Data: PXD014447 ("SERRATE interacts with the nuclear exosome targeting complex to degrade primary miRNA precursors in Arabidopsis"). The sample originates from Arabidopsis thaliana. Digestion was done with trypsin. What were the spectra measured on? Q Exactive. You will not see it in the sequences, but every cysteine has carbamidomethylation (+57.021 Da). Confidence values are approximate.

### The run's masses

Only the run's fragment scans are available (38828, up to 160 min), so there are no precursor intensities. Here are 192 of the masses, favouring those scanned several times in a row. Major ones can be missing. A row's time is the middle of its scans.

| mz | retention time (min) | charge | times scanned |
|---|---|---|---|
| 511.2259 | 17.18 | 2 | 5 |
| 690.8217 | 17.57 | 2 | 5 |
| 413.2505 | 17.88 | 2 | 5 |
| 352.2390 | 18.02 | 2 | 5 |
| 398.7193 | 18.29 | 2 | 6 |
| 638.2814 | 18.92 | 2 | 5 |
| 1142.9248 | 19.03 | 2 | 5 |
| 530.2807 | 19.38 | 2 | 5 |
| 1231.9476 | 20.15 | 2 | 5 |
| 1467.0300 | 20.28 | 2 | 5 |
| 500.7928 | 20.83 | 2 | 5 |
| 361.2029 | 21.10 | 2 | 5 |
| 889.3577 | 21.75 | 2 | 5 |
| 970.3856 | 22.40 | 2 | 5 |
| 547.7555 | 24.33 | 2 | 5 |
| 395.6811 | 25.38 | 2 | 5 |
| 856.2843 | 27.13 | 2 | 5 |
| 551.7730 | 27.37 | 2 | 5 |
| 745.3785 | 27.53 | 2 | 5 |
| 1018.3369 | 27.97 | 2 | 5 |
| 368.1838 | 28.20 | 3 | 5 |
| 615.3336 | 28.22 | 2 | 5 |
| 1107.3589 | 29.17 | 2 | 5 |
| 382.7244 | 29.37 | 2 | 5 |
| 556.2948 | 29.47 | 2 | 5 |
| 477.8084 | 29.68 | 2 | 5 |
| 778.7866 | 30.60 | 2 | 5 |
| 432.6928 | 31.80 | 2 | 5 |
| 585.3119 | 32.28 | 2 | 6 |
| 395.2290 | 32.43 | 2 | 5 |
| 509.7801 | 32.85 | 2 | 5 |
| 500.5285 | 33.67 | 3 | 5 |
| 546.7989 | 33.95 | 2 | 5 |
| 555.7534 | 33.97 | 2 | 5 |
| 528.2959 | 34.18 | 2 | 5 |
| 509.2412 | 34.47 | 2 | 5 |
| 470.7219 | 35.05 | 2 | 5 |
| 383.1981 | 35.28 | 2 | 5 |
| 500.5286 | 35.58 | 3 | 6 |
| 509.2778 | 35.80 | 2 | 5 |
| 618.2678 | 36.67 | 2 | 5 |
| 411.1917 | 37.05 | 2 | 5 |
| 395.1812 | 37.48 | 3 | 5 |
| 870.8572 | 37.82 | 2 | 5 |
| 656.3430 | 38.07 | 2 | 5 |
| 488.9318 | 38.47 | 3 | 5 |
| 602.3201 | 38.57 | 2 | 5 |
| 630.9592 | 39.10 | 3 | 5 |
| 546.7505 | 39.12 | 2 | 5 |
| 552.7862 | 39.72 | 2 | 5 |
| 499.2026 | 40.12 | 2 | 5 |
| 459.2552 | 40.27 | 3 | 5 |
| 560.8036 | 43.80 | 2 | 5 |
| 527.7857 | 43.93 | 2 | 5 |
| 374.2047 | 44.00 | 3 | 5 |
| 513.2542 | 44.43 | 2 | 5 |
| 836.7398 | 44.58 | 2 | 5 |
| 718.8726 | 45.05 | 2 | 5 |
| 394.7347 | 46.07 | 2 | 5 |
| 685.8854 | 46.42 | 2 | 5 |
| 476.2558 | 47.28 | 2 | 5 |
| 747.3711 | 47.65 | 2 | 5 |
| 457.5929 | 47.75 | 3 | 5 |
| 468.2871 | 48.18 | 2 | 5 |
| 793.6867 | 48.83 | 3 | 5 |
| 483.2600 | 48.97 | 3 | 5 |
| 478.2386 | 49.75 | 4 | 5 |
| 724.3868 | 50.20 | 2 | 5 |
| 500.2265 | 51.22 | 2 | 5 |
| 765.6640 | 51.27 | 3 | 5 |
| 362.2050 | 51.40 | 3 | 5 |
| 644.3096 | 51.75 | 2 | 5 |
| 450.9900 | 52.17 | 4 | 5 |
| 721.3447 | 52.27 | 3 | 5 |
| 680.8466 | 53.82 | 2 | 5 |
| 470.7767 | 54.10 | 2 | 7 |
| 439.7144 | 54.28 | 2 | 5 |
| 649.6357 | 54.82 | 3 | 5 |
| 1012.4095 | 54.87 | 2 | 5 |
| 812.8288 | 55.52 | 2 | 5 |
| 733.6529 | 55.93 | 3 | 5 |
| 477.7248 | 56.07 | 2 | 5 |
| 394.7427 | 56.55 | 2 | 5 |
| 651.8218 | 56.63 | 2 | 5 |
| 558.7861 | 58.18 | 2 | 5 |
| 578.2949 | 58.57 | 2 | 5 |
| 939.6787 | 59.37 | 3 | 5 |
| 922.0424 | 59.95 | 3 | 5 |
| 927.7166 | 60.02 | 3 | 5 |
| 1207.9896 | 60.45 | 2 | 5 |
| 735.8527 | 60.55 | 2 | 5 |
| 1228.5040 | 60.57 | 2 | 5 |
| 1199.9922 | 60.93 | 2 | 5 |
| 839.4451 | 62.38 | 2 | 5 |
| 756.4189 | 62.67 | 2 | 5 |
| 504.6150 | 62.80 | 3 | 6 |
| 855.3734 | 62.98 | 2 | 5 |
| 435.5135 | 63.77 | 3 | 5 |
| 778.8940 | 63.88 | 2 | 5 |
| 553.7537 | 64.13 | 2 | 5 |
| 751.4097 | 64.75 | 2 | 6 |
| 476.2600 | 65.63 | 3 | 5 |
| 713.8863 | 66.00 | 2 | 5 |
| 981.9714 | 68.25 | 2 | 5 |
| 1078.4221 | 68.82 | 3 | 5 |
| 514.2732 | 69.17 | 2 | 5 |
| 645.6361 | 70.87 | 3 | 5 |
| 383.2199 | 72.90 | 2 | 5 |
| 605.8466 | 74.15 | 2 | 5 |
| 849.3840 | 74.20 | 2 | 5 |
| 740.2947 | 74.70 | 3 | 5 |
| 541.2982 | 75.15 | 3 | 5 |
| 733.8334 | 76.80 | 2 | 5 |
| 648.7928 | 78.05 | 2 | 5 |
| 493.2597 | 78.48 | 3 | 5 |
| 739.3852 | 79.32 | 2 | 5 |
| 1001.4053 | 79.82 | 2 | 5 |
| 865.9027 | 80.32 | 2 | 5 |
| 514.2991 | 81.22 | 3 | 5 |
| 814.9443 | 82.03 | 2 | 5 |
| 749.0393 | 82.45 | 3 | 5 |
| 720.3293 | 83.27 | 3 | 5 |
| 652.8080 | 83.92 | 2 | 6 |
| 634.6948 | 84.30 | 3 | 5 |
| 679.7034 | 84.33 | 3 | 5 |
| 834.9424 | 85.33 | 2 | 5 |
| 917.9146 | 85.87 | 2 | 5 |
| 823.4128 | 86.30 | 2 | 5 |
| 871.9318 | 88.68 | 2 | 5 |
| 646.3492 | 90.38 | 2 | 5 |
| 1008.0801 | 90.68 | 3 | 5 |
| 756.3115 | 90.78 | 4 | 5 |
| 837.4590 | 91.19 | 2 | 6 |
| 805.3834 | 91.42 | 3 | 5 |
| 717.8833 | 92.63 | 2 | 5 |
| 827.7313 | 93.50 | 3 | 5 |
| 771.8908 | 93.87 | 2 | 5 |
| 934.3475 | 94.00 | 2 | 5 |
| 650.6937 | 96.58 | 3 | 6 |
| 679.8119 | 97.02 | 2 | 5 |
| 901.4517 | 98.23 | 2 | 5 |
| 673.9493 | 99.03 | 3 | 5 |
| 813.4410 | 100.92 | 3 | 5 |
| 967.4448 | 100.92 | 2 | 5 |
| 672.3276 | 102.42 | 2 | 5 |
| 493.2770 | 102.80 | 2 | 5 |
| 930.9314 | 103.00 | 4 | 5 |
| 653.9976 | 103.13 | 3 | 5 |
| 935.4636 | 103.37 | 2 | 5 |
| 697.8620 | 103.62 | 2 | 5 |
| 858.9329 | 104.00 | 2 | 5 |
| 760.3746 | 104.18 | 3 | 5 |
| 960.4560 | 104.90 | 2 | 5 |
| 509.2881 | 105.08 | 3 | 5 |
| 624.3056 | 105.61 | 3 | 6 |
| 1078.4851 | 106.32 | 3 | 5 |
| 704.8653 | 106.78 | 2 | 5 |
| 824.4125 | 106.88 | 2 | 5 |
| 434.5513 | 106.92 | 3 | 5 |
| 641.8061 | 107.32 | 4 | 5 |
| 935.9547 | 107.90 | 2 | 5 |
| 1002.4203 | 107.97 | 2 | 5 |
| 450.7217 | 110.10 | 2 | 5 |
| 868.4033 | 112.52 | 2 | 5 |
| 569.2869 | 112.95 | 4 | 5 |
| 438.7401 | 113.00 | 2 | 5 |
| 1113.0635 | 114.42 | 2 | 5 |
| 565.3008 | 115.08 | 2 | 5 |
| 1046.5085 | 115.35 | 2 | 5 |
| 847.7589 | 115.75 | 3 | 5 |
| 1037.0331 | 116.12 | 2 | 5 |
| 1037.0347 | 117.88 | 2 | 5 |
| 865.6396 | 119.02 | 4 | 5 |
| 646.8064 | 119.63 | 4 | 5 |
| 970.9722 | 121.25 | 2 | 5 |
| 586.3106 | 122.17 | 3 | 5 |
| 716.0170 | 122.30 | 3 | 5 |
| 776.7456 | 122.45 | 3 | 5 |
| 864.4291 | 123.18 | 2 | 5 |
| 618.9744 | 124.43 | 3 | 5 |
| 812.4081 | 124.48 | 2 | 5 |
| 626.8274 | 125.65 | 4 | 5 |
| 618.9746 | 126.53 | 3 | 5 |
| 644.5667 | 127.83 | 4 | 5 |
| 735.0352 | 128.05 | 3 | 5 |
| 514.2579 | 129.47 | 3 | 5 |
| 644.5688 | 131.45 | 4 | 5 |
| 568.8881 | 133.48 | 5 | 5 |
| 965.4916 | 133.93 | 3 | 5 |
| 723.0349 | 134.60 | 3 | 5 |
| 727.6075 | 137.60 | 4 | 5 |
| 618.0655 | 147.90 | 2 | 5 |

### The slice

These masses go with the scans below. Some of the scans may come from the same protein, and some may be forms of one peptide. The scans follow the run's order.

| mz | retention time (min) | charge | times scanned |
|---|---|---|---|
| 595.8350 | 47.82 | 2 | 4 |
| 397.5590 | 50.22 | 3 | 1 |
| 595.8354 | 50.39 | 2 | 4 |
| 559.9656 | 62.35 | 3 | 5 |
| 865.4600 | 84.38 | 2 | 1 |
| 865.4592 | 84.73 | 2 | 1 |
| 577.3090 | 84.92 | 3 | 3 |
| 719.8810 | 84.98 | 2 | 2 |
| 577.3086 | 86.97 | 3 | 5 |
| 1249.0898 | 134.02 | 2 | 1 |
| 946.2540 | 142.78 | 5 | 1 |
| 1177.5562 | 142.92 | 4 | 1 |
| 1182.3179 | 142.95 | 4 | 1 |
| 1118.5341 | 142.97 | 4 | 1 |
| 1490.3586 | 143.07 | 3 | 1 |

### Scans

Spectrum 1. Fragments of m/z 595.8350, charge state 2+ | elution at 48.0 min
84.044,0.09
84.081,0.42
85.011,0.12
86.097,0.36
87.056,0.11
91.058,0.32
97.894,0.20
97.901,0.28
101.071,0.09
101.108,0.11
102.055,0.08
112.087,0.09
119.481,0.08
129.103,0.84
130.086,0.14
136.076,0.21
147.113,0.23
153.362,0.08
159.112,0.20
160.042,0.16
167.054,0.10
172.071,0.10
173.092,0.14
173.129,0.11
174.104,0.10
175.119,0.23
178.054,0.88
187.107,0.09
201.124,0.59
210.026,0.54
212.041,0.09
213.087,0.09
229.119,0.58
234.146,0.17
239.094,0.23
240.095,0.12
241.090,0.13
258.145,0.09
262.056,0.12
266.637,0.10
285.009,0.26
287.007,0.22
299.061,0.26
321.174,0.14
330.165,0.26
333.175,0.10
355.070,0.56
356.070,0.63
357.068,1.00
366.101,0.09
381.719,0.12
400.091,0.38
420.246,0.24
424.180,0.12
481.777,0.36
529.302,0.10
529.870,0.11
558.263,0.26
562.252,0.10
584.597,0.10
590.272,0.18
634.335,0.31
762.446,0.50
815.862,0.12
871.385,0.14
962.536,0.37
Proposed peptide: VETVKVDVSSK
Chance of being right: 0.99
Alternative assignments: none close
From: CCHC-type domain-containing protein (A0MEE9)
Ion assignments: 84.04 = imm E-H2O, 84.08 = imm K-NH3, 101.11 = imm K, 102.06 = imm E, 129.10 = y1-H2O, 130.09 = y1-NH3, 147.11 = y1, 201.12 = a2, 229.12 = b2, 234.15 = y2, 321.17 = y3, 330.17 = b3, 381.72 = y7^2, 420.25 = y4, 481.78 = y9^2, 634.34 = y6, 762.45 = y7, 962.54 = y9

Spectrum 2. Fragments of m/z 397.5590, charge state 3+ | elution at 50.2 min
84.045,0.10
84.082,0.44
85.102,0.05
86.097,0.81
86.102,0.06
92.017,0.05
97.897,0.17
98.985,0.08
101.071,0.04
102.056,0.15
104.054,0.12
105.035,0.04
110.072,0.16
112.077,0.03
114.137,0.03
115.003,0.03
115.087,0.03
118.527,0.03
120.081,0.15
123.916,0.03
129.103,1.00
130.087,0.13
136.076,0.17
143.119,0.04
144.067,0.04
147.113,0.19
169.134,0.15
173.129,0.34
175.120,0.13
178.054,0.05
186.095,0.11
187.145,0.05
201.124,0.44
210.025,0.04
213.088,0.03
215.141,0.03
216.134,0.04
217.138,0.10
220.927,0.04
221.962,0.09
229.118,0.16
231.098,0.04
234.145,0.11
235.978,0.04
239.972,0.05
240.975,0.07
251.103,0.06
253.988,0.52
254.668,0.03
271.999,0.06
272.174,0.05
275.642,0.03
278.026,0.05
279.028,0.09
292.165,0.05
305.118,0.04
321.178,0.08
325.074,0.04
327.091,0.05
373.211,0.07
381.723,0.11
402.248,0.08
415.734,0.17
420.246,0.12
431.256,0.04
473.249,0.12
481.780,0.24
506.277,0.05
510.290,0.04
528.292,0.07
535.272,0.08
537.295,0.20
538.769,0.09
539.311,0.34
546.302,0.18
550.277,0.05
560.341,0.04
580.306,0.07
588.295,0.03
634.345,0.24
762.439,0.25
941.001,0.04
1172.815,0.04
The same neutral mass as scan 1, at another charge, but 2 min later. Shared peaks include scan 1's y1, y2, y3, y4, y6, y7, y7^2 and y9^2.
Proposed peptide: VETVKVDVSSK
Chance of being right: 0.99
Alternative assignments: none close
From: CCHC-type domain-containing protein (A0MEE9)
Ion assignments: 84.05 = imm E-H2O, 84.08 = imm K-NH3, 102.06 = imm E, 129.10 = y1-H2O, 130.09 = y1-NH3, 147.11 = y1, 201.12 = a2, 216.13 = y2-H2O, 229.12 = b2, 234.15 = y2, 321.18 = y3, 373.21 = y7-NH3^2, 381.72 = y7^2, 420.25 = y4, 431.26 = y8^2, 481.78 = y9^2, 535.27 = y5, 537.30 = y10-H2O^2, 546.30 = y10^2, 634.35 = y6, 762.44 = y7

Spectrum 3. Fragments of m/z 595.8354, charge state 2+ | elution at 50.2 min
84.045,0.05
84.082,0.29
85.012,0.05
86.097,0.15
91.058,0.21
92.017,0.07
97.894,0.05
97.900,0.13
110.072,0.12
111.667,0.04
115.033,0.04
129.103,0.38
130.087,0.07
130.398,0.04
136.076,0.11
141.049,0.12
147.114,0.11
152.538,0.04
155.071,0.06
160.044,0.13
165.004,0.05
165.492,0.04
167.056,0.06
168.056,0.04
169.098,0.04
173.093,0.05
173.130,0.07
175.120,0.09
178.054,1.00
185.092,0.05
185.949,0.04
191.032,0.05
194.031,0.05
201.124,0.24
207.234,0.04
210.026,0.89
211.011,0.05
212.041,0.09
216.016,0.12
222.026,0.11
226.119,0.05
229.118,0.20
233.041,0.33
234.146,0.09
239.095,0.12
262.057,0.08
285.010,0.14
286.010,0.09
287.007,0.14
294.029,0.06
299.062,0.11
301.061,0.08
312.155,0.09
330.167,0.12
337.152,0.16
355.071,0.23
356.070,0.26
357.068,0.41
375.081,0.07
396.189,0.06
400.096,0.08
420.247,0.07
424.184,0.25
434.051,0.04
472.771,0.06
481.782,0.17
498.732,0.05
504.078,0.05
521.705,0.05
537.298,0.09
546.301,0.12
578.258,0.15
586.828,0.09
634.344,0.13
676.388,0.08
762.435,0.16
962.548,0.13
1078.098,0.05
The same precursor as scan 1, but 2 min later. Recurring here: that scan's b3, y1, y2, y4, y6, y7, y9 and y9^2.
Proposed peptide: VETVKVDVSSK
Chance of being right: 0.99
Alternative assignments: none close
From: CCHC-type domain-containing protein (A0MEE9)
Ion assignments: 84.05 = imm E-H2O, 84.08 = imm K-NH3, 129.10 = y1-H2O, 130.09 = y1-NH3, 147.11 = y1, 201.12 = a2, 229.12 = b2, 234.15 = y2, 312.16 = b3-H2O, 330.17 = b3, 420.25 = y4, 472.77 = y9-H2O^2, 481.78 = y9^2, 537.30 = y10-H2O^2, 546.30 = y10^2, 586.83 = p-H2O^2, 634.34 = y6, 762.44 = y7, 962.55 = y9

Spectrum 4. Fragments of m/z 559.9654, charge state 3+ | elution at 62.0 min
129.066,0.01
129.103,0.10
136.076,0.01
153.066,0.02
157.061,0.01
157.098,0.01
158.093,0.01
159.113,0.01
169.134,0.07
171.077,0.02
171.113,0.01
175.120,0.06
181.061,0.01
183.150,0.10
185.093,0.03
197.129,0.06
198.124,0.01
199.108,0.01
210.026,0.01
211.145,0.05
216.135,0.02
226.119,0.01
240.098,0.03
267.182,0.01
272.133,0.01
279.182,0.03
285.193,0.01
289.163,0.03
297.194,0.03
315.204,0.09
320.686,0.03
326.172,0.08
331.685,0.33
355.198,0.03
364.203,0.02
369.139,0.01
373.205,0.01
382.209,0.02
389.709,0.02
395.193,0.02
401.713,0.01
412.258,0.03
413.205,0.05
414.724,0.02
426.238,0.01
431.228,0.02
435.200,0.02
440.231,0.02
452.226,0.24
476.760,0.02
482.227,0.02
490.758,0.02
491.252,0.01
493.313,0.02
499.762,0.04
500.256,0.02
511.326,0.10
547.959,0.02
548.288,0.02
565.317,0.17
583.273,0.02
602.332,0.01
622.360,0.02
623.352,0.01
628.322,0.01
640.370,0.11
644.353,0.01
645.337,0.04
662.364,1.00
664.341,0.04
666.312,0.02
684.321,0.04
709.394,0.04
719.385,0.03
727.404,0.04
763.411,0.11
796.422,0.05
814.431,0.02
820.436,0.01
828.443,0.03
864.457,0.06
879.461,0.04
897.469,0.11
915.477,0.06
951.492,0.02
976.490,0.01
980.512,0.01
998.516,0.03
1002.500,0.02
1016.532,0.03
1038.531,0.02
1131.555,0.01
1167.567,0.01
Proposed peptide: KSVPVESSTTPLYNR
Chance of being right: 0.99
Alternative assignments: none close
From: CCHC-type domain-containing protein (A0MEE9)
Ion assignments: 136.08 = imm Y, 158.09 = y1-NH3, 169.13 = VP-CO internal, 175.12 = y1, 183.15 = PL-CO internal, 197.13 = VP internal, 198.12 = b2-H2O, 199.11 = b2-NH3, 211.15 = PL internal, 216.14 = b2, 272.13 = y2-NH3, 289.16 = y2, 297.19 = b3-H2O, 315.20 = b3, 320.69 = b6^2, 326.17 = PVE internal, 331.69 = y5^2, 355.20 = b7-H2O^2, 364.20 = b7^2, 373.21 = y6-H2O^2, 382.21 = y6^2, 412.26 = b4, 413.21 = PVES internal, 435.20 = y3-NH3, 452.23 = y3, 493.31 = b5-H2O, 499.76 = b10-H2O^2, 500.26 = b10-NH3^2, 511.33 = b5, 548.29 = y4-NH3, 565.32 = y4, 622.36 = b6-H2O, 640.37 = b6, 645.34 = y5-NH3, 662.36 = y5, 709.39 = b7-H2O, 727.40 = b7, 763.41 = y6, 796.42 = b8-H2O, 814.43 = b8, 864.46 = y7, 897.47 = b9-H2O, 915.48 = b9, 951.49 = y8, 998.52 = b10-H2O, 1016.53 = b10, 1038.53 = y9, 1167.57 = y10

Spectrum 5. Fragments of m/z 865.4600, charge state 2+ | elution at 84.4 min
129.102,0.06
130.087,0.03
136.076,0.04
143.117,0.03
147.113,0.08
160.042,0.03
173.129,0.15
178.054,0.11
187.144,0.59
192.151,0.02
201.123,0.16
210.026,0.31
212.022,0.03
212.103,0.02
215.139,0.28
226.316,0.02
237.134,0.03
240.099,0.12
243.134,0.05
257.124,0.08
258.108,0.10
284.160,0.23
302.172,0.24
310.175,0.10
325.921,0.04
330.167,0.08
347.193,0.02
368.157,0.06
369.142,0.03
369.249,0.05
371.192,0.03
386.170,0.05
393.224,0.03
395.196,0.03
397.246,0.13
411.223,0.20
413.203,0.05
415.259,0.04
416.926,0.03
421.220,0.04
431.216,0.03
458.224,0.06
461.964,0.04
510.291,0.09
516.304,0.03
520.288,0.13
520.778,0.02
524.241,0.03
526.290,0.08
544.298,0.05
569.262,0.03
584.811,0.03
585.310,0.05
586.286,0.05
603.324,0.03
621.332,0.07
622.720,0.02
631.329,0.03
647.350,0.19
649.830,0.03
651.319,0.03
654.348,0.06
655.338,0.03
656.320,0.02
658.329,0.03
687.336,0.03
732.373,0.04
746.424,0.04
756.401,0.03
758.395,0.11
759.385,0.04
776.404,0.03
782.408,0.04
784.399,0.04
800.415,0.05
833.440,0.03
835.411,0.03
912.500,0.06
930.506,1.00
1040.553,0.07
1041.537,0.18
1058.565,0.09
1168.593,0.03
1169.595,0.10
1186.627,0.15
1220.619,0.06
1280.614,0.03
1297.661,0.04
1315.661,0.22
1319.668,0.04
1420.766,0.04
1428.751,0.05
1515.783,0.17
Proposed peptide: TISLEQQPSVHVTYK
Chance of being right: 0.99
Alternative assignments: none close
From: CCHC-type domain-containing protein (A0MEE9)
Ion assignments: 129.10 = y1-H2O, 130.09 = y1-NH3, 136.08 = imm Y, 147.11 = y1, 173.13 = IS-CO internal, 187.14 = a2, 201.12 = IS internal, 215.14 = b2, 237.13 = VH internal, 240.10 = EQ-H2O internal, 243.13 = LE internal, 257.12 = QQ internal, 258.11 = EQ internal, 284.16 = b3-H2O, 302.17 = b3, 310.18 = y2, 330.17 = SLE internal, 368.16 = EQQ-H2O internal, 371.19 = LEQ internal, 386.17 = EQQ internal, 397.25 = b4-H2O, 411.22 = y3, 415.26 = b4, 421.22 = PSVH internal, 458.22 = SLEQ internal, 510.29 = y4, 516.30 = a5, 520.29 = PSVHV internal, 520.78 = y9-H2O^2, 526.29 = b5-H2O, 544.30 = b5, 584.81 = y10-H2O^2, 585.31 = y10-NH3^2, 621.33 = PSVHVT internal, 647.35 = y5, 649.83 = y11-NH3^2, 654.35 = b6-H2O, 655.34 = b6-NH3, 658.33 = y11^2, 746.42 = y6, 758.40 = y13^2, 782.41 = b7-H2O, 800.42 = b7, 833.44 = y7, 912.50 = y8-H2O, 930.51 = y8, 1040.55 = y9-H2O, 1041.54 = y9-NH3, 1058.57 = y9, 1169.60 = y10-NH3, 1186.63 = y10, 1220.62 = b11, 1297.66 = y11-H2O, 1315.66 = y11, 1420.77 = b13, 1428.75 = y12, 1515.78 = y13

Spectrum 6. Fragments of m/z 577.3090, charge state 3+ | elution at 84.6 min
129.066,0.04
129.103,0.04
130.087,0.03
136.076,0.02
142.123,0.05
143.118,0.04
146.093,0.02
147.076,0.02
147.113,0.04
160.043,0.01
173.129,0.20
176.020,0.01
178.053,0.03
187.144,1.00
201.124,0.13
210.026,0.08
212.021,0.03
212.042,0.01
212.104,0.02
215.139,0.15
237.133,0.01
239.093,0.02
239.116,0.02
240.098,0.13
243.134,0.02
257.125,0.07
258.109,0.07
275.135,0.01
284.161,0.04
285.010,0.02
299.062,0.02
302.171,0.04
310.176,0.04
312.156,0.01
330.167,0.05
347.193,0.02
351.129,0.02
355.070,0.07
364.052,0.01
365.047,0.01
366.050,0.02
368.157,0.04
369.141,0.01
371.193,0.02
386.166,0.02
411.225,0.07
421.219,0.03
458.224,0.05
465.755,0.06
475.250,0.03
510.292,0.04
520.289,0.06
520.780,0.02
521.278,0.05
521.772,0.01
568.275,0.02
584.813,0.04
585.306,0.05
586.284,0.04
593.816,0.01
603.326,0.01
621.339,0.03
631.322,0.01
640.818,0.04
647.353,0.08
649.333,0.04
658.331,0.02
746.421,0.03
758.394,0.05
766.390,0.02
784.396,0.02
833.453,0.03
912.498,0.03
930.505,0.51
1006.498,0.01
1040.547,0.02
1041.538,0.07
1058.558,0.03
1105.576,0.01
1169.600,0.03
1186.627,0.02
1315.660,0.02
The same neutral mass as scan 5, at another charge and at about the same time. Shared peaks include that scan's y6, y7, y8, y9, y10, y11, y11^2 and y13^2.
Proposed peptide: TISLEQQPSVHVTYK
Chance of being right: 0.99
Alternative assignments: none close
From: CCHC-type domain-containing protein (A0MEE9)
Ion assignments: 129.10 = y1-H2O, 130.09 = y1-NH3, 136.08 = imm Y, 147.08 = y2-NH3^2, 147.11 = y1, 173.13 = IS-CO internal, 187.14 = a2, 201.12 = IS internal, 215.14 = b2, 237.13 = VH internal, 240.10 = EQ-H2O internal, 243.13 = LE internal, 257.13 = QQ internal, 258.11 = EQ internal, 284.16 = b3-H2O, 302.17 = b3, 310.18 = y2, 312.16 = SLE-H2O internal, 330.17 = SLE internal, 368.16 = EQQ-H2O internal, 371.19 = LEQ internal, 386.17 = EQQ internal, 411.23 = y3, 421.22 = PSVH internal, 458.22 = SLEQ internal, 465.76 = y8^2, 510.29 = y4, 520.29 = PSVHV internal, 520.78 = y9-H2O^2, 521.28 = y9-NH3^2, 584.81 = y10-H2O^2, 585.31 = y10-NH3^2, 593.82 = y10^2, 621.34 = PSVHVT internal, 647.35 = y5, 649.33 = y11-H2O^2, 658.33 = y11^2, 746.42 = y6, 758.39 = y13^2, 833.45 = y7, 912.50 = y8-H2O, 930.51 = y8, 1040.55 = y9-H2O, 1041.54 = y9-NH3, 1058.56 = y9, 1169.60 = y10-NH3, 1186.63 = y10, 1315.66 = y11

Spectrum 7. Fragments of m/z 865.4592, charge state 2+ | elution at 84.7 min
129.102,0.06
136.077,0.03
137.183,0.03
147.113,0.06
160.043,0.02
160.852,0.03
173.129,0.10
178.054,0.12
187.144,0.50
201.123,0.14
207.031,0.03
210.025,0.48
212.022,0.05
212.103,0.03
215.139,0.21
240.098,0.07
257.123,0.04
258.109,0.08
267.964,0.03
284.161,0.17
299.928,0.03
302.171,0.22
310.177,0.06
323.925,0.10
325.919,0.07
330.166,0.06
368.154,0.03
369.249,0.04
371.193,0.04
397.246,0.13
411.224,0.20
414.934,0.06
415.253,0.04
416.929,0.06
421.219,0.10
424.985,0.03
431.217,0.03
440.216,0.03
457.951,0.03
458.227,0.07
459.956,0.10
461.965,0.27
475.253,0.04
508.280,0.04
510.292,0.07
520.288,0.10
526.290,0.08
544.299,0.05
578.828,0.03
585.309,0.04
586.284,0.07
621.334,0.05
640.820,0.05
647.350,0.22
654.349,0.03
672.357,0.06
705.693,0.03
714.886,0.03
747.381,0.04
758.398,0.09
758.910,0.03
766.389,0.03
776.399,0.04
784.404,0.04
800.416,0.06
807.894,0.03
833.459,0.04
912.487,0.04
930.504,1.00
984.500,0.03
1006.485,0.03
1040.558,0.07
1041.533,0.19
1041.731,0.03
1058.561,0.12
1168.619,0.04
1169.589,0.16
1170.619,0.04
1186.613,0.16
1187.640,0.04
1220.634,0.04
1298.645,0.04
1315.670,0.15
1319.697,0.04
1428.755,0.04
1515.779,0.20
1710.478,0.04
Same neutral mass as scan 6, in a different charge state and at about the same time. Shared peaks include scan 6's y4, y5, y7, y8, y9, y10, y11 and y13^2.
Proposed peptide: TISLEQQPSVHVTYK
Chance of being right: 0.99
Alternative assignments: none close
From: CCHC-type domain-containing protein (A0MEE9)
Ion assignments: 129.10 = y1-H2O, 136.08 = imm Y, 147.11 = y1, 173.13 = IS-CO internal, 187.14 = a2, 201.12 = IS internal, 215.14 = b2, 240.10 = EQ-H2O internal, 257.12 = QQ internal, 258.11 = EQ internal, 284.16 = b3-H2O, 302.17 = b3, 310.18 = y2, 330.17 = SLE internal, 371.19 = LEQ internal, 397.25 = b4-H2O, 411.22 = y3, 415.25 = b4, 421.22 = PSVH internal, 458.23 = SLEQ internal, 510.29 = y4, 520.29 = PSVHV internal, 526.29 = b5-H2O, 544.30 = b5, 621.33 = PSVHVT internal, 647.35 = y5, 654.35 = b6-H2O, 672.36 = b6, 714.89 = y12^2, 758.40 = y13^2, 800.42 = b7, 833.46 = y7, 912.49 = y8-H2O, 930.50 = y8, 984.50 = b9, 1040.56 = y9-H2O, 1041.53 = y9-NH3, 1058.56 = y9, 1168.62 = y10-H2O, 1169.59 = y10-NH3, 1186.61 = y10, 1220.63 = b11, 1298.65 = y11-NH3, 1315.67 = y11, 1319.70 = b12, 1428.76 = y12, 1515.78 = y13

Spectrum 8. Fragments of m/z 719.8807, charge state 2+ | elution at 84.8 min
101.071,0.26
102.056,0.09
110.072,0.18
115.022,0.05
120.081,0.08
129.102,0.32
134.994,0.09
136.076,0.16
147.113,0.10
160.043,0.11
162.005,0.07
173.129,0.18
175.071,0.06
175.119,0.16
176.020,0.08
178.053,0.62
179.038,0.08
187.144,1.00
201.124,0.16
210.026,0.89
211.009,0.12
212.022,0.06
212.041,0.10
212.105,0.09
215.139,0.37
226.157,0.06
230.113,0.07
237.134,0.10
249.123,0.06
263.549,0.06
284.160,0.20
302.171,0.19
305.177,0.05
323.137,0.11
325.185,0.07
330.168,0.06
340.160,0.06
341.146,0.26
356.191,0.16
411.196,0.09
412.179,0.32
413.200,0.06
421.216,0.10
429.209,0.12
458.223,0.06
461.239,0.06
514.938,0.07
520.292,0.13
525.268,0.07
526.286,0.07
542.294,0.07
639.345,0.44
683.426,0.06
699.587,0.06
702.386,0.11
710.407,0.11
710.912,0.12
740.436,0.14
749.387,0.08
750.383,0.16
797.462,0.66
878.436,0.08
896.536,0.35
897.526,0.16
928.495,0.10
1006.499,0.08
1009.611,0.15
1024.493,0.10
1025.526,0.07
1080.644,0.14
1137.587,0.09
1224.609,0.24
Relative to scan 7, this peptide measures about 291.16 Da lighter. The peaks in common include that scan's b2 and b3. Shifted by that mass: scan 7's y5 to 356.19 (y3 here), y7 to 542.29 (y5 here), y8 to 639.35 (y6 here), y11 to 1024.49 (y9 here), y12 to 1137.59 (y10 here).
Proposed peptide: TISLEQQPSVHVT
Chance of being right: 0.99
Alternative assignments: none close
From: CCHC-type domain-containing protein (A0MEE9)
Ion assignments: 101.07 = imm Q, 102.06 = y1-H2O, 110.07 = imm H, 187.14 = a2, 201.12 = y2-H2O, 215.14 = b2, 284.16 = b3-H2O, 302.17 = b3, 356.19 = y3, 421.22 = PSVH internal, 458.22 = SLEQ internal, 526.29 = b5-H2O, 542.29 = y5, 639.35 = y6, 749.39 = y7-H2O, 750.38 = y7-NH3, 878.44 = y8-NH3, 1006.50 = y9-H2O, 1024.49 = y9, 1137.59 = y10, 1224.61 = y11

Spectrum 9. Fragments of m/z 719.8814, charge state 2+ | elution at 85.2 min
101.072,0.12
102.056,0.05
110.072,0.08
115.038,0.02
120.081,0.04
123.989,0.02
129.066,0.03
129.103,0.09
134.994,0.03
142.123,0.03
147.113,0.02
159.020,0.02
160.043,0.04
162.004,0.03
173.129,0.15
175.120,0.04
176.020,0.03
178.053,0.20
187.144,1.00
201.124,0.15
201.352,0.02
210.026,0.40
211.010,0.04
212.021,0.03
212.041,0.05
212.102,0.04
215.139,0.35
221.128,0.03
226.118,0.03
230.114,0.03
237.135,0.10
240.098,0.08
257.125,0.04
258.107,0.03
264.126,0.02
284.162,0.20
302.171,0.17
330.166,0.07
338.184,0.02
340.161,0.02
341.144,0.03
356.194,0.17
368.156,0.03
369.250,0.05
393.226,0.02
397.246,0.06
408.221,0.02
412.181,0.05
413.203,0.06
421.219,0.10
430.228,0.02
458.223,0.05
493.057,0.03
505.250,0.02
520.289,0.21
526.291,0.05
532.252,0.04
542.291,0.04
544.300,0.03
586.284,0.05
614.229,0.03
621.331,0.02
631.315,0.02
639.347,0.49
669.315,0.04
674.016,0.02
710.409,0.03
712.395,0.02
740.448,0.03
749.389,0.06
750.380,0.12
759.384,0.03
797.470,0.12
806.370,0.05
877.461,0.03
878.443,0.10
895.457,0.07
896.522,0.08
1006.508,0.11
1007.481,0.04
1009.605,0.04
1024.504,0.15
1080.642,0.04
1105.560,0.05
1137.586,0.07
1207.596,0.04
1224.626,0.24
The same precursor as scan 8 and at about the same time. The peaks in common include scan 8's b2, b3, y3, y5, y6, y9, y10 and y11.
Proposed peptide: TISLEQQPSVHVT
Chance of being right: 0.99
Alternative assignments: none close
From: CCHC-type domain-containing protein (A0MEE9)
Ion assignments: 101.07 = imm Q, 102.06 = y1-H2O, 110.07 = imm H, 187.14 = a2, 201.12 = y2-H2O, 215.14 = b2, 226.12 = QP internal, 230.11 = EQ-CO internal, 237.14 = VH internal, 240.10 = EQ-H2O internal, 257.13 = QQ internal, 258.11 = EQ internal, 284.16 = b3-H2O, 302.17 = b3, 330.17 = SLE internal, 338.18 = y3-H2O, 356.19 = y3, 397.25 = b4-H2O, 421.22 = PSVH internal, 458.22 = SLEQ internal, 520.29 = PSVHV internal, 526.29 = b5-H2O, 542.29 = y5, 544.30 = b5, 621.33 = y6-H2O, 639.35 = y6, 749.39 = y7-H2O, 750.38 = y7-NH3, 877.46 = y8-H2O, 878.44 = y8-NH3, 895.46 = y8, 1006.51 = y9-H2O, 1007.48 = y9-NH3, 1024.50 = y9, 1137.59 = y10, 1207.60 = y11-NH3, 1224.63 = y11

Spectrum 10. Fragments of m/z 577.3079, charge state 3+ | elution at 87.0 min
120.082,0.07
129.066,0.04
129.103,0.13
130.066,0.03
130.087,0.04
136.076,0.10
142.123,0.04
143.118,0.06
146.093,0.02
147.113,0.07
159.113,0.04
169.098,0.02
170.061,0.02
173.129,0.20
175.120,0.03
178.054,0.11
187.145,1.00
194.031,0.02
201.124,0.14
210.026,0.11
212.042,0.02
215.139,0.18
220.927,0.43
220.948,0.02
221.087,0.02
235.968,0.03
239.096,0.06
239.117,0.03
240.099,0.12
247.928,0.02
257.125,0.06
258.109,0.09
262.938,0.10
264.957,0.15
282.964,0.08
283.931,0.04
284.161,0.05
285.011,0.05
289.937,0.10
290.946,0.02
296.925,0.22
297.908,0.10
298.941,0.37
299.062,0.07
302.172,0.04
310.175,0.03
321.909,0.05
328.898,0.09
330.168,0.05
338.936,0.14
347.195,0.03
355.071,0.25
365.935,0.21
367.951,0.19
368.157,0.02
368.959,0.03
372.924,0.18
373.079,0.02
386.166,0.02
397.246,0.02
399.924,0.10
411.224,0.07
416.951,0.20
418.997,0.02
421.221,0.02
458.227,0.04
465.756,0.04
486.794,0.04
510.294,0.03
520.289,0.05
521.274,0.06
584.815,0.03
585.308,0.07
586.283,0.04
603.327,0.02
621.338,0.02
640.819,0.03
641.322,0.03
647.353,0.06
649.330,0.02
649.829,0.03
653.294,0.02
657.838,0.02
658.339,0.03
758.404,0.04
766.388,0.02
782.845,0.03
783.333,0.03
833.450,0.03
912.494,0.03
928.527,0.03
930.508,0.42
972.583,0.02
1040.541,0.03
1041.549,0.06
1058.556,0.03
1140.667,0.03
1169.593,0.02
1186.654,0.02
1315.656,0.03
The same neutral mass as scan 7, at another charge, but 2 min later. The peaks in common include that scan's y3, y4, y5, y7, y8, y9, y11 and y13^2.
Proposed peptide: TISLEQQPSVHVTYK
Chance of being right: 0.99
Alternative assignments: none close
From: CCHC-type domain-containing protein (A0MEE9)
Ion assignments: 129.10 = y1-H2O, 130.09 = y1-NH3, 136.08 = imm Y, 147.11 = y1, 187.15 = a2, 215.14 = b2, 284.16 = b3-H2O, 302.17 = b3, 310.18 = y2, 330.17 = SLE internal, 368.16 = EQQ-H2O internal, 386.17 = EQQ internal, 397.25 = b4-H2O, 411.22 = y3, 421.22 = PSVH internal, 458.23 = SLEQ internal, 465.76 = y8^2, 510.29 = y4, 520.29 = PSVHV internal, 521.27 = y9-NH3^2, 584.82 = y10-H2O^2, 585.31 = y10-NH3^2, 621.34 = PSVHVT internal, 647.35 = y5, 649.33 = y11-H2O^2, 649.83 = y11-NH3^2, 658.34 = y11^2, 758.40 = y13^2, 833.45 = y7, 912.49 = y8-H2O, 930.51 = y8, 1040.54 = y9-H2O, 1041.55 = y9-NH3, 1058.56 = y9, 1169.59 = y10-NH3, 1315.66 = y11

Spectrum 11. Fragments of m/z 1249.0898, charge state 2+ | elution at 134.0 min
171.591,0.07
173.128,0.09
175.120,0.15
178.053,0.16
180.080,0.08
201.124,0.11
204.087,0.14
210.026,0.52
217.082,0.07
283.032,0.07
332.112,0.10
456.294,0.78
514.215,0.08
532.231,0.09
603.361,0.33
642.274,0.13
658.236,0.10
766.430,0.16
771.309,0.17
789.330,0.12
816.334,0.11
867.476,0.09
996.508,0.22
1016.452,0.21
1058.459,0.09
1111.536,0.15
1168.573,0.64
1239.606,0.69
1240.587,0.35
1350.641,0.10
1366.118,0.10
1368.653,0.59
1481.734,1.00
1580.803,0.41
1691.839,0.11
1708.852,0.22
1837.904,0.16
Proposed peptide: SLSEDQEQVLEAGDETYFPALR
Chance of being right: 0.99
Alternative assignments: none close
From: CCHC-type domain-containing protein (A0MEE9)
Ion assignments: 173.13 = a2, 175.12 = y1, 201.12 = b2, 217.08 = SE internal, 332.11 = SED internal, 456.29 = y4, 514.22 = b5-H2O, 532.23 = b5, 603.36 = y5, 642.27 = b6-H2O, 766.43 = y6, 771.31 = b7-H2O, 789.33 = b7, 867.48 = y7, 996.51 = y8, 1016.45 = b9, 1111.54 = y9, 1168.57 = y10, 1239.61 = y11, 1240.59 = p-NH3^2, 1350.64 = y12-H2O, 1368.65 = y12, 1481.73 = y13, 1580.80 = y14, 1691.84 = y15-NH3, 1708.85 = y15, 1837.90 = y16

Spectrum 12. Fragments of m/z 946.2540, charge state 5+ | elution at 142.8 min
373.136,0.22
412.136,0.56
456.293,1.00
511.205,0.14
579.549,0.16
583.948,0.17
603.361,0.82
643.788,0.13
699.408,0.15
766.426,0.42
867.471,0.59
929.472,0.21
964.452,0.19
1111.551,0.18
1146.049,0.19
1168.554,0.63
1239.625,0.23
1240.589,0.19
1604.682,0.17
Proposed peptide: QKLESLLQQWSEWEAEQNSLSEDQEQVLEAGDETYFPALR selected as M+3
Chance of being right: 0.50
Alternative assignments: none close
From: CCHC-type domain-containing protein (A0MEE9), if the peptide is right
Ion assignments: 373.14 = EDQ internal, 456.29 = y4, 603.36 = y5, 699.41 = b6, 766.43 = y6, 867.47 = y7, 1111.55 = y9, 1168.55 = y10, 1240.59 = y22-NH3^2

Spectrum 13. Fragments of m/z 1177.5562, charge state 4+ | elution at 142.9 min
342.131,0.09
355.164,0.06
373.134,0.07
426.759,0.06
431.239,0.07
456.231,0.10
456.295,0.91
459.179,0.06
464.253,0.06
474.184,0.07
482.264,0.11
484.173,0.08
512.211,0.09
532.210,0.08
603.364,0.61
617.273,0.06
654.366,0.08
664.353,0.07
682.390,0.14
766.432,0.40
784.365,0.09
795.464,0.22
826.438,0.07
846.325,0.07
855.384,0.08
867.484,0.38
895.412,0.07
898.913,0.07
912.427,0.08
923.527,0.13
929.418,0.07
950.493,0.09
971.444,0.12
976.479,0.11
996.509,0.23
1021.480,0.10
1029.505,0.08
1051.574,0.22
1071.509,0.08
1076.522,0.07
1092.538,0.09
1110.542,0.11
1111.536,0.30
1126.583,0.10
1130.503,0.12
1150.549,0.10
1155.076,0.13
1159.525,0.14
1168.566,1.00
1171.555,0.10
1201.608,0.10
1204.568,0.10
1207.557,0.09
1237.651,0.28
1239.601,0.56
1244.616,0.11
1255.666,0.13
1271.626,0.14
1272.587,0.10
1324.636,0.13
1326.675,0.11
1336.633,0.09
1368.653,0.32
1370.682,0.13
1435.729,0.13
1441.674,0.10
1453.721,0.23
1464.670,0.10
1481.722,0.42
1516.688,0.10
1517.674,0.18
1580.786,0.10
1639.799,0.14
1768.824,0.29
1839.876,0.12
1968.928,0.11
Relative to scan 11, this peptide measures about 2210.03 Da heavier. The peaks in common include scan 11's y7, y8, y9, y10, y11, y12, y13 and y14.
Proposed peptide: [Gln->pyro-Glu]-QKLESLLQQWSEWEAEQNSLSEDQEQVLEAGDETYFPALR
Chance of being right: 0.99
Alternative assignments: none close
From: CCHC-type domain-containing protein (A0MEE9)
Ion assignments: 373.13 = EDQ internal, 456.30 = y4, 459.18 = EQNS internal, 464.25 = b4-H2O, 482.26 = b4, 603.36 = y5, 682.39 = b6, 766.43 = y6, 795.46 = b7, 867.48 = y7, 923.53 = b8, 996.51 = y8, 1051.57 = b9, 1111.54 = y9, 1150.55 = y10-H2O, 1168.57 = y10, 1237.65 = b10, 1239.60 = y11, 1368.65 = y12, 1435.73 = b12-H2O, 1453.72 = b12, 1481.72 = y13, 1580.79 = y14, 1639.80 = b13, 1768.82 = b14, 1839.88 = b15, 1968.93 = b16

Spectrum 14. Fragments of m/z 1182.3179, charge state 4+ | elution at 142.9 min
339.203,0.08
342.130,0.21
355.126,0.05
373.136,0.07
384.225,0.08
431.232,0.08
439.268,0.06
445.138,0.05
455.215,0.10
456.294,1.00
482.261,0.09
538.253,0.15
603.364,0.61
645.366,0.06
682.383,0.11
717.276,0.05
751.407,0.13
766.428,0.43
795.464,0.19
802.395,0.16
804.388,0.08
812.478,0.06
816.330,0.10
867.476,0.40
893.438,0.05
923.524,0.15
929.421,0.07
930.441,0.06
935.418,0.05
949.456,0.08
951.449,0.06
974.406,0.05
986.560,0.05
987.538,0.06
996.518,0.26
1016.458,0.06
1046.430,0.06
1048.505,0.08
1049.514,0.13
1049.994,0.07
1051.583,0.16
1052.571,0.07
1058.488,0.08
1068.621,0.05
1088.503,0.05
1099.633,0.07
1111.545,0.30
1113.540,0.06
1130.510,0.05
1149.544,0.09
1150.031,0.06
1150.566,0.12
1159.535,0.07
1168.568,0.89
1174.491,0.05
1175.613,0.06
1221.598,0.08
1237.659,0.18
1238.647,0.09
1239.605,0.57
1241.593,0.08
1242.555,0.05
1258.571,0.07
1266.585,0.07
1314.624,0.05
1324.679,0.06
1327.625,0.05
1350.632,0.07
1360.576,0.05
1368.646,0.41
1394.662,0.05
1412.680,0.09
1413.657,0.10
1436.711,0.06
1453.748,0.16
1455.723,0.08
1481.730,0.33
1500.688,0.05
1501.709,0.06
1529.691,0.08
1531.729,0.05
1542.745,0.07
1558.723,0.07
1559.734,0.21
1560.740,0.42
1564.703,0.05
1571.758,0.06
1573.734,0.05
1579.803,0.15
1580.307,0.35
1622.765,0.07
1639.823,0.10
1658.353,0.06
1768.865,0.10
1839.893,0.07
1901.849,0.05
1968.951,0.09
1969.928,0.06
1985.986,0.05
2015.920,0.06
Proposed peptide: QKLESLLQQWSEWEAEQNSLSEDQEQVLEAGDETYFPALR selected as M+2
Chance of being right: 0.70
Alternative assignments: QKLESLLQQWSEWEAEQN[Deamidated]SLSEDQEQVLEAGDETYFPALR selected as M+1 [0.05]
A deamidated peptide is hard to tell from a heavier isotope of the unmodified one.
From: CCHC-type domain-containing protein (A0MEE9), if the peptide is right
Ion assignments, taking the likeliest candidate: 355.13 = EDQ-H2O internal, 373.14 = EDQ internal, 439.27 = y4-NH3, 456.29 = y4, 482.26 = b4-NH3, 603.36 = y5, 682.38 = b6-NH3, 766.43 = y6, 795.46 = b7-NH3, 867.48 = y7, 923.52 = b8-NH3, 996.52 = y8, 1048.51 = b17-H2O^2, 1051.58 = b9-NH3, 1111.55 = y9, 1149.54 = b19-NH3^2, 1150.57 = y10-H2O, 1168.57 = y10, 1221.60 = y11-H2O, 1237.66 = b10-NH3, 1239.61 = y11, 1350.63 = y12-H2O, 1368.65 = y12, 1453.75 = b12-NH3, 1481.73 = y13, 1639.82 = b13-NH3, 1768.87 = b14-NH3, 1839.89 = b15-NH3, 1968.95 = b16-NH3

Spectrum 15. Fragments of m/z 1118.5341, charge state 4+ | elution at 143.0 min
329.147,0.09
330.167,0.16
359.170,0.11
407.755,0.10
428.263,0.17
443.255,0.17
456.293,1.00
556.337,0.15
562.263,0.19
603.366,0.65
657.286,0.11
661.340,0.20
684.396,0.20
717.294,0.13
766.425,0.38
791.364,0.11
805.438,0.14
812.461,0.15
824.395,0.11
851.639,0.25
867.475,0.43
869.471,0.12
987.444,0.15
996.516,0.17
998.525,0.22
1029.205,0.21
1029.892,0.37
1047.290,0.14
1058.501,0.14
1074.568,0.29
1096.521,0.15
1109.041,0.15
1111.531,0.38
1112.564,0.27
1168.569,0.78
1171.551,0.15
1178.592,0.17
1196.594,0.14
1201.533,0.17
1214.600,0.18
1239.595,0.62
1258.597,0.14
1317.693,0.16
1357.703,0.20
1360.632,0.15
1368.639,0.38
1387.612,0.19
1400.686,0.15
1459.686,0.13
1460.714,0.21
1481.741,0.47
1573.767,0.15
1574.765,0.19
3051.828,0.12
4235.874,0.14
Proposed peptide: LESLLQQWSEWEAEQNSLSEDQEQVLEAGDETYFPALR selected as M+3
Chance of being right: 0.80
Alternative assignments: LESLLQQWSEWEAEQN[Deamidated]SLSEDQEQVLEAGDETYFPALR selected as M+2 [0.05]
A deamidated peptide is hard to tell from a heavier isotope of the unmodified one.
From: CCHC-type domain-containing protein (A0MEE9)
Ion assignments, taking the likeliest candidate: 329.15 = AEQ internal, 330.17 = b3, 443.26 = b4, 456.29 = y4, 556.34 = b5, 603.37 = y5, 684.40 = b6, 766.43 = y6, 812.46 = b7, 867.48 = y7, 996.52 = y8, 998.53 = b8, 1096.52 = y19-H2O^2, 1111.53 = y9, 1168.57 = y10, 1196.59 = b10-H2O, 1214.60 = b10, 1239.60 = y11, 1368.64 = y12, 1400.69 = b11, 1481.74 = y13

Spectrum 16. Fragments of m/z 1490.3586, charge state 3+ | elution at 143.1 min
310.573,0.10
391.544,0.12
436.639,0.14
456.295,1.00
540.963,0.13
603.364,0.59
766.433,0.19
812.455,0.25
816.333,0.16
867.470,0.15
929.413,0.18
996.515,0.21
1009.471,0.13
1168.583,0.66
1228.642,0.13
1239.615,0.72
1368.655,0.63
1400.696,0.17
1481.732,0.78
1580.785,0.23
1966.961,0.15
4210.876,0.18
Proposed peptide: LESLLQQWSEWEAEQN[Deamidated]SLSEDQEQVLEAGDETYFPALR
Chance of being right: 0.35
Alternative assignments: LESLLQQWSEWEAEQNSLSEDQ[Deamidated]EQVLEAGDETYFPALR [0.15]; LESLLQQWSEWEAEQNSLSEDQEQVLEAGDETYFPALR selected as M+1 [0.15]; LESLLQQWSEWEAEQNSLSEDQEQ[Deamidated]VLEAGDETYFPALR [0.10]
A deamidated peptide is hard to tell from a heavier isotope of the unmodified one.
From: CCHC-type domain-containing protein (A0MEE9), if the peptide is right
Ion assignments, taking the likeliest candidate: 456.30 = y4, 603.36 = y5, 766.43 = y6, 812.46 = b7, 867.47 = y7, 996.52 = y8, 1168.58 = y10, 1239.62 = y11, 1368.66 = y12, 1400.70 = b11, 1481.73 = y13, 1580.79 = y14

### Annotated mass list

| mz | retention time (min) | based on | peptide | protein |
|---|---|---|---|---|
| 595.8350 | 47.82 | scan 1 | VETVKVDVSSK | CCHC-type domain-containing protein (A0MEE9) |
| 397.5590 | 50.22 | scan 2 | VETVKVDVSSK | CCHC-type domain-containing protein (A0MEE9) |
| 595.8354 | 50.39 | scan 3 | VETVKVDVSSK | CCHC-type domain-containing protein (A0MEE9) |
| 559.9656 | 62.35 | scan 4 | KSVPVESSTTPLYNR | CCHC-type domain-containing protein (A0MEE9) |
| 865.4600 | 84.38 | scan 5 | TISLEQQPSVHVTYK | CCHC-type domain-containing protein (A0MEE9) |
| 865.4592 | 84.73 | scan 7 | TISLEQQPSVHVTYK | CCHC-type domain-containing protein (A0MEE9) |
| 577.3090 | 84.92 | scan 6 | TISLEQQPSVHVTYK | CCHC-type domain-containing protein (A0MEE9) |
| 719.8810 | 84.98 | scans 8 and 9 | TISLEQQPSVHVT | CCHC-type domain-containing protein (A0MEE9) |
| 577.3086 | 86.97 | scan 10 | TISLEQQPSVHVTYK | CCHC-type domain-containing protein (A0MEE9) |
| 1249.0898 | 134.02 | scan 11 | SLSEDQEQVLEAGDETYFPALR | CCHC-type domain-containing protein (A0MEE9) |
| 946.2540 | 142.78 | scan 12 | QKLESLLQQWSEWEAEQNSLSEDQEQVLEAGDETYFPALR selected as M+3 (uncertain) | CCHC-type domain-containing protein (A0MEE9), if the peptide is right |
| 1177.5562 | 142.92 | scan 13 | [Gln->pyro-Glu]-QKLESLLQQWSEWEAEQNSLSEDQEQVLEAGDETYFPALR | CCHC-type domain-containing protein (A0MEE9) |
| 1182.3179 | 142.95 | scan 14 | QKLESLLQQWSEWEAEQNSLSEDQEQVLEAGDETYFPALR selected as M+2 (uncertain) | CCHC-type domain-containing protein (A0MEE9), if the peptide is right |
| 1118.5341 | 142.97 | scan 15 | LESLLQQWSEWEAEQNSLSEDQEQVLEAGDETYFPALR selected as M+3 (uncertain) | CCHC-type domain-containing protein (A0MEE9) |
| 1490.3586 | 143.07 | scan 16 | LESLLQQWSEWEAEQN[Deamidated]SLSEDQEQVLEAGDETYFPALR (only a guess) | CCHC-type domain-containing protein (A0MEE9), if the peptide is right |

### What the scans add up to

- Scans 1, 2, 3, 4, 5, 6, 7, 8, 9, 10, 11, 13 and 15: 7 peptides of CCHC-type domain-containing protein (A0MEE9). These scans cover residues 55-65, 73-87, 95-134 and 158-172 of its 406 residues. Scans 12, 14 and 16 may belong here too.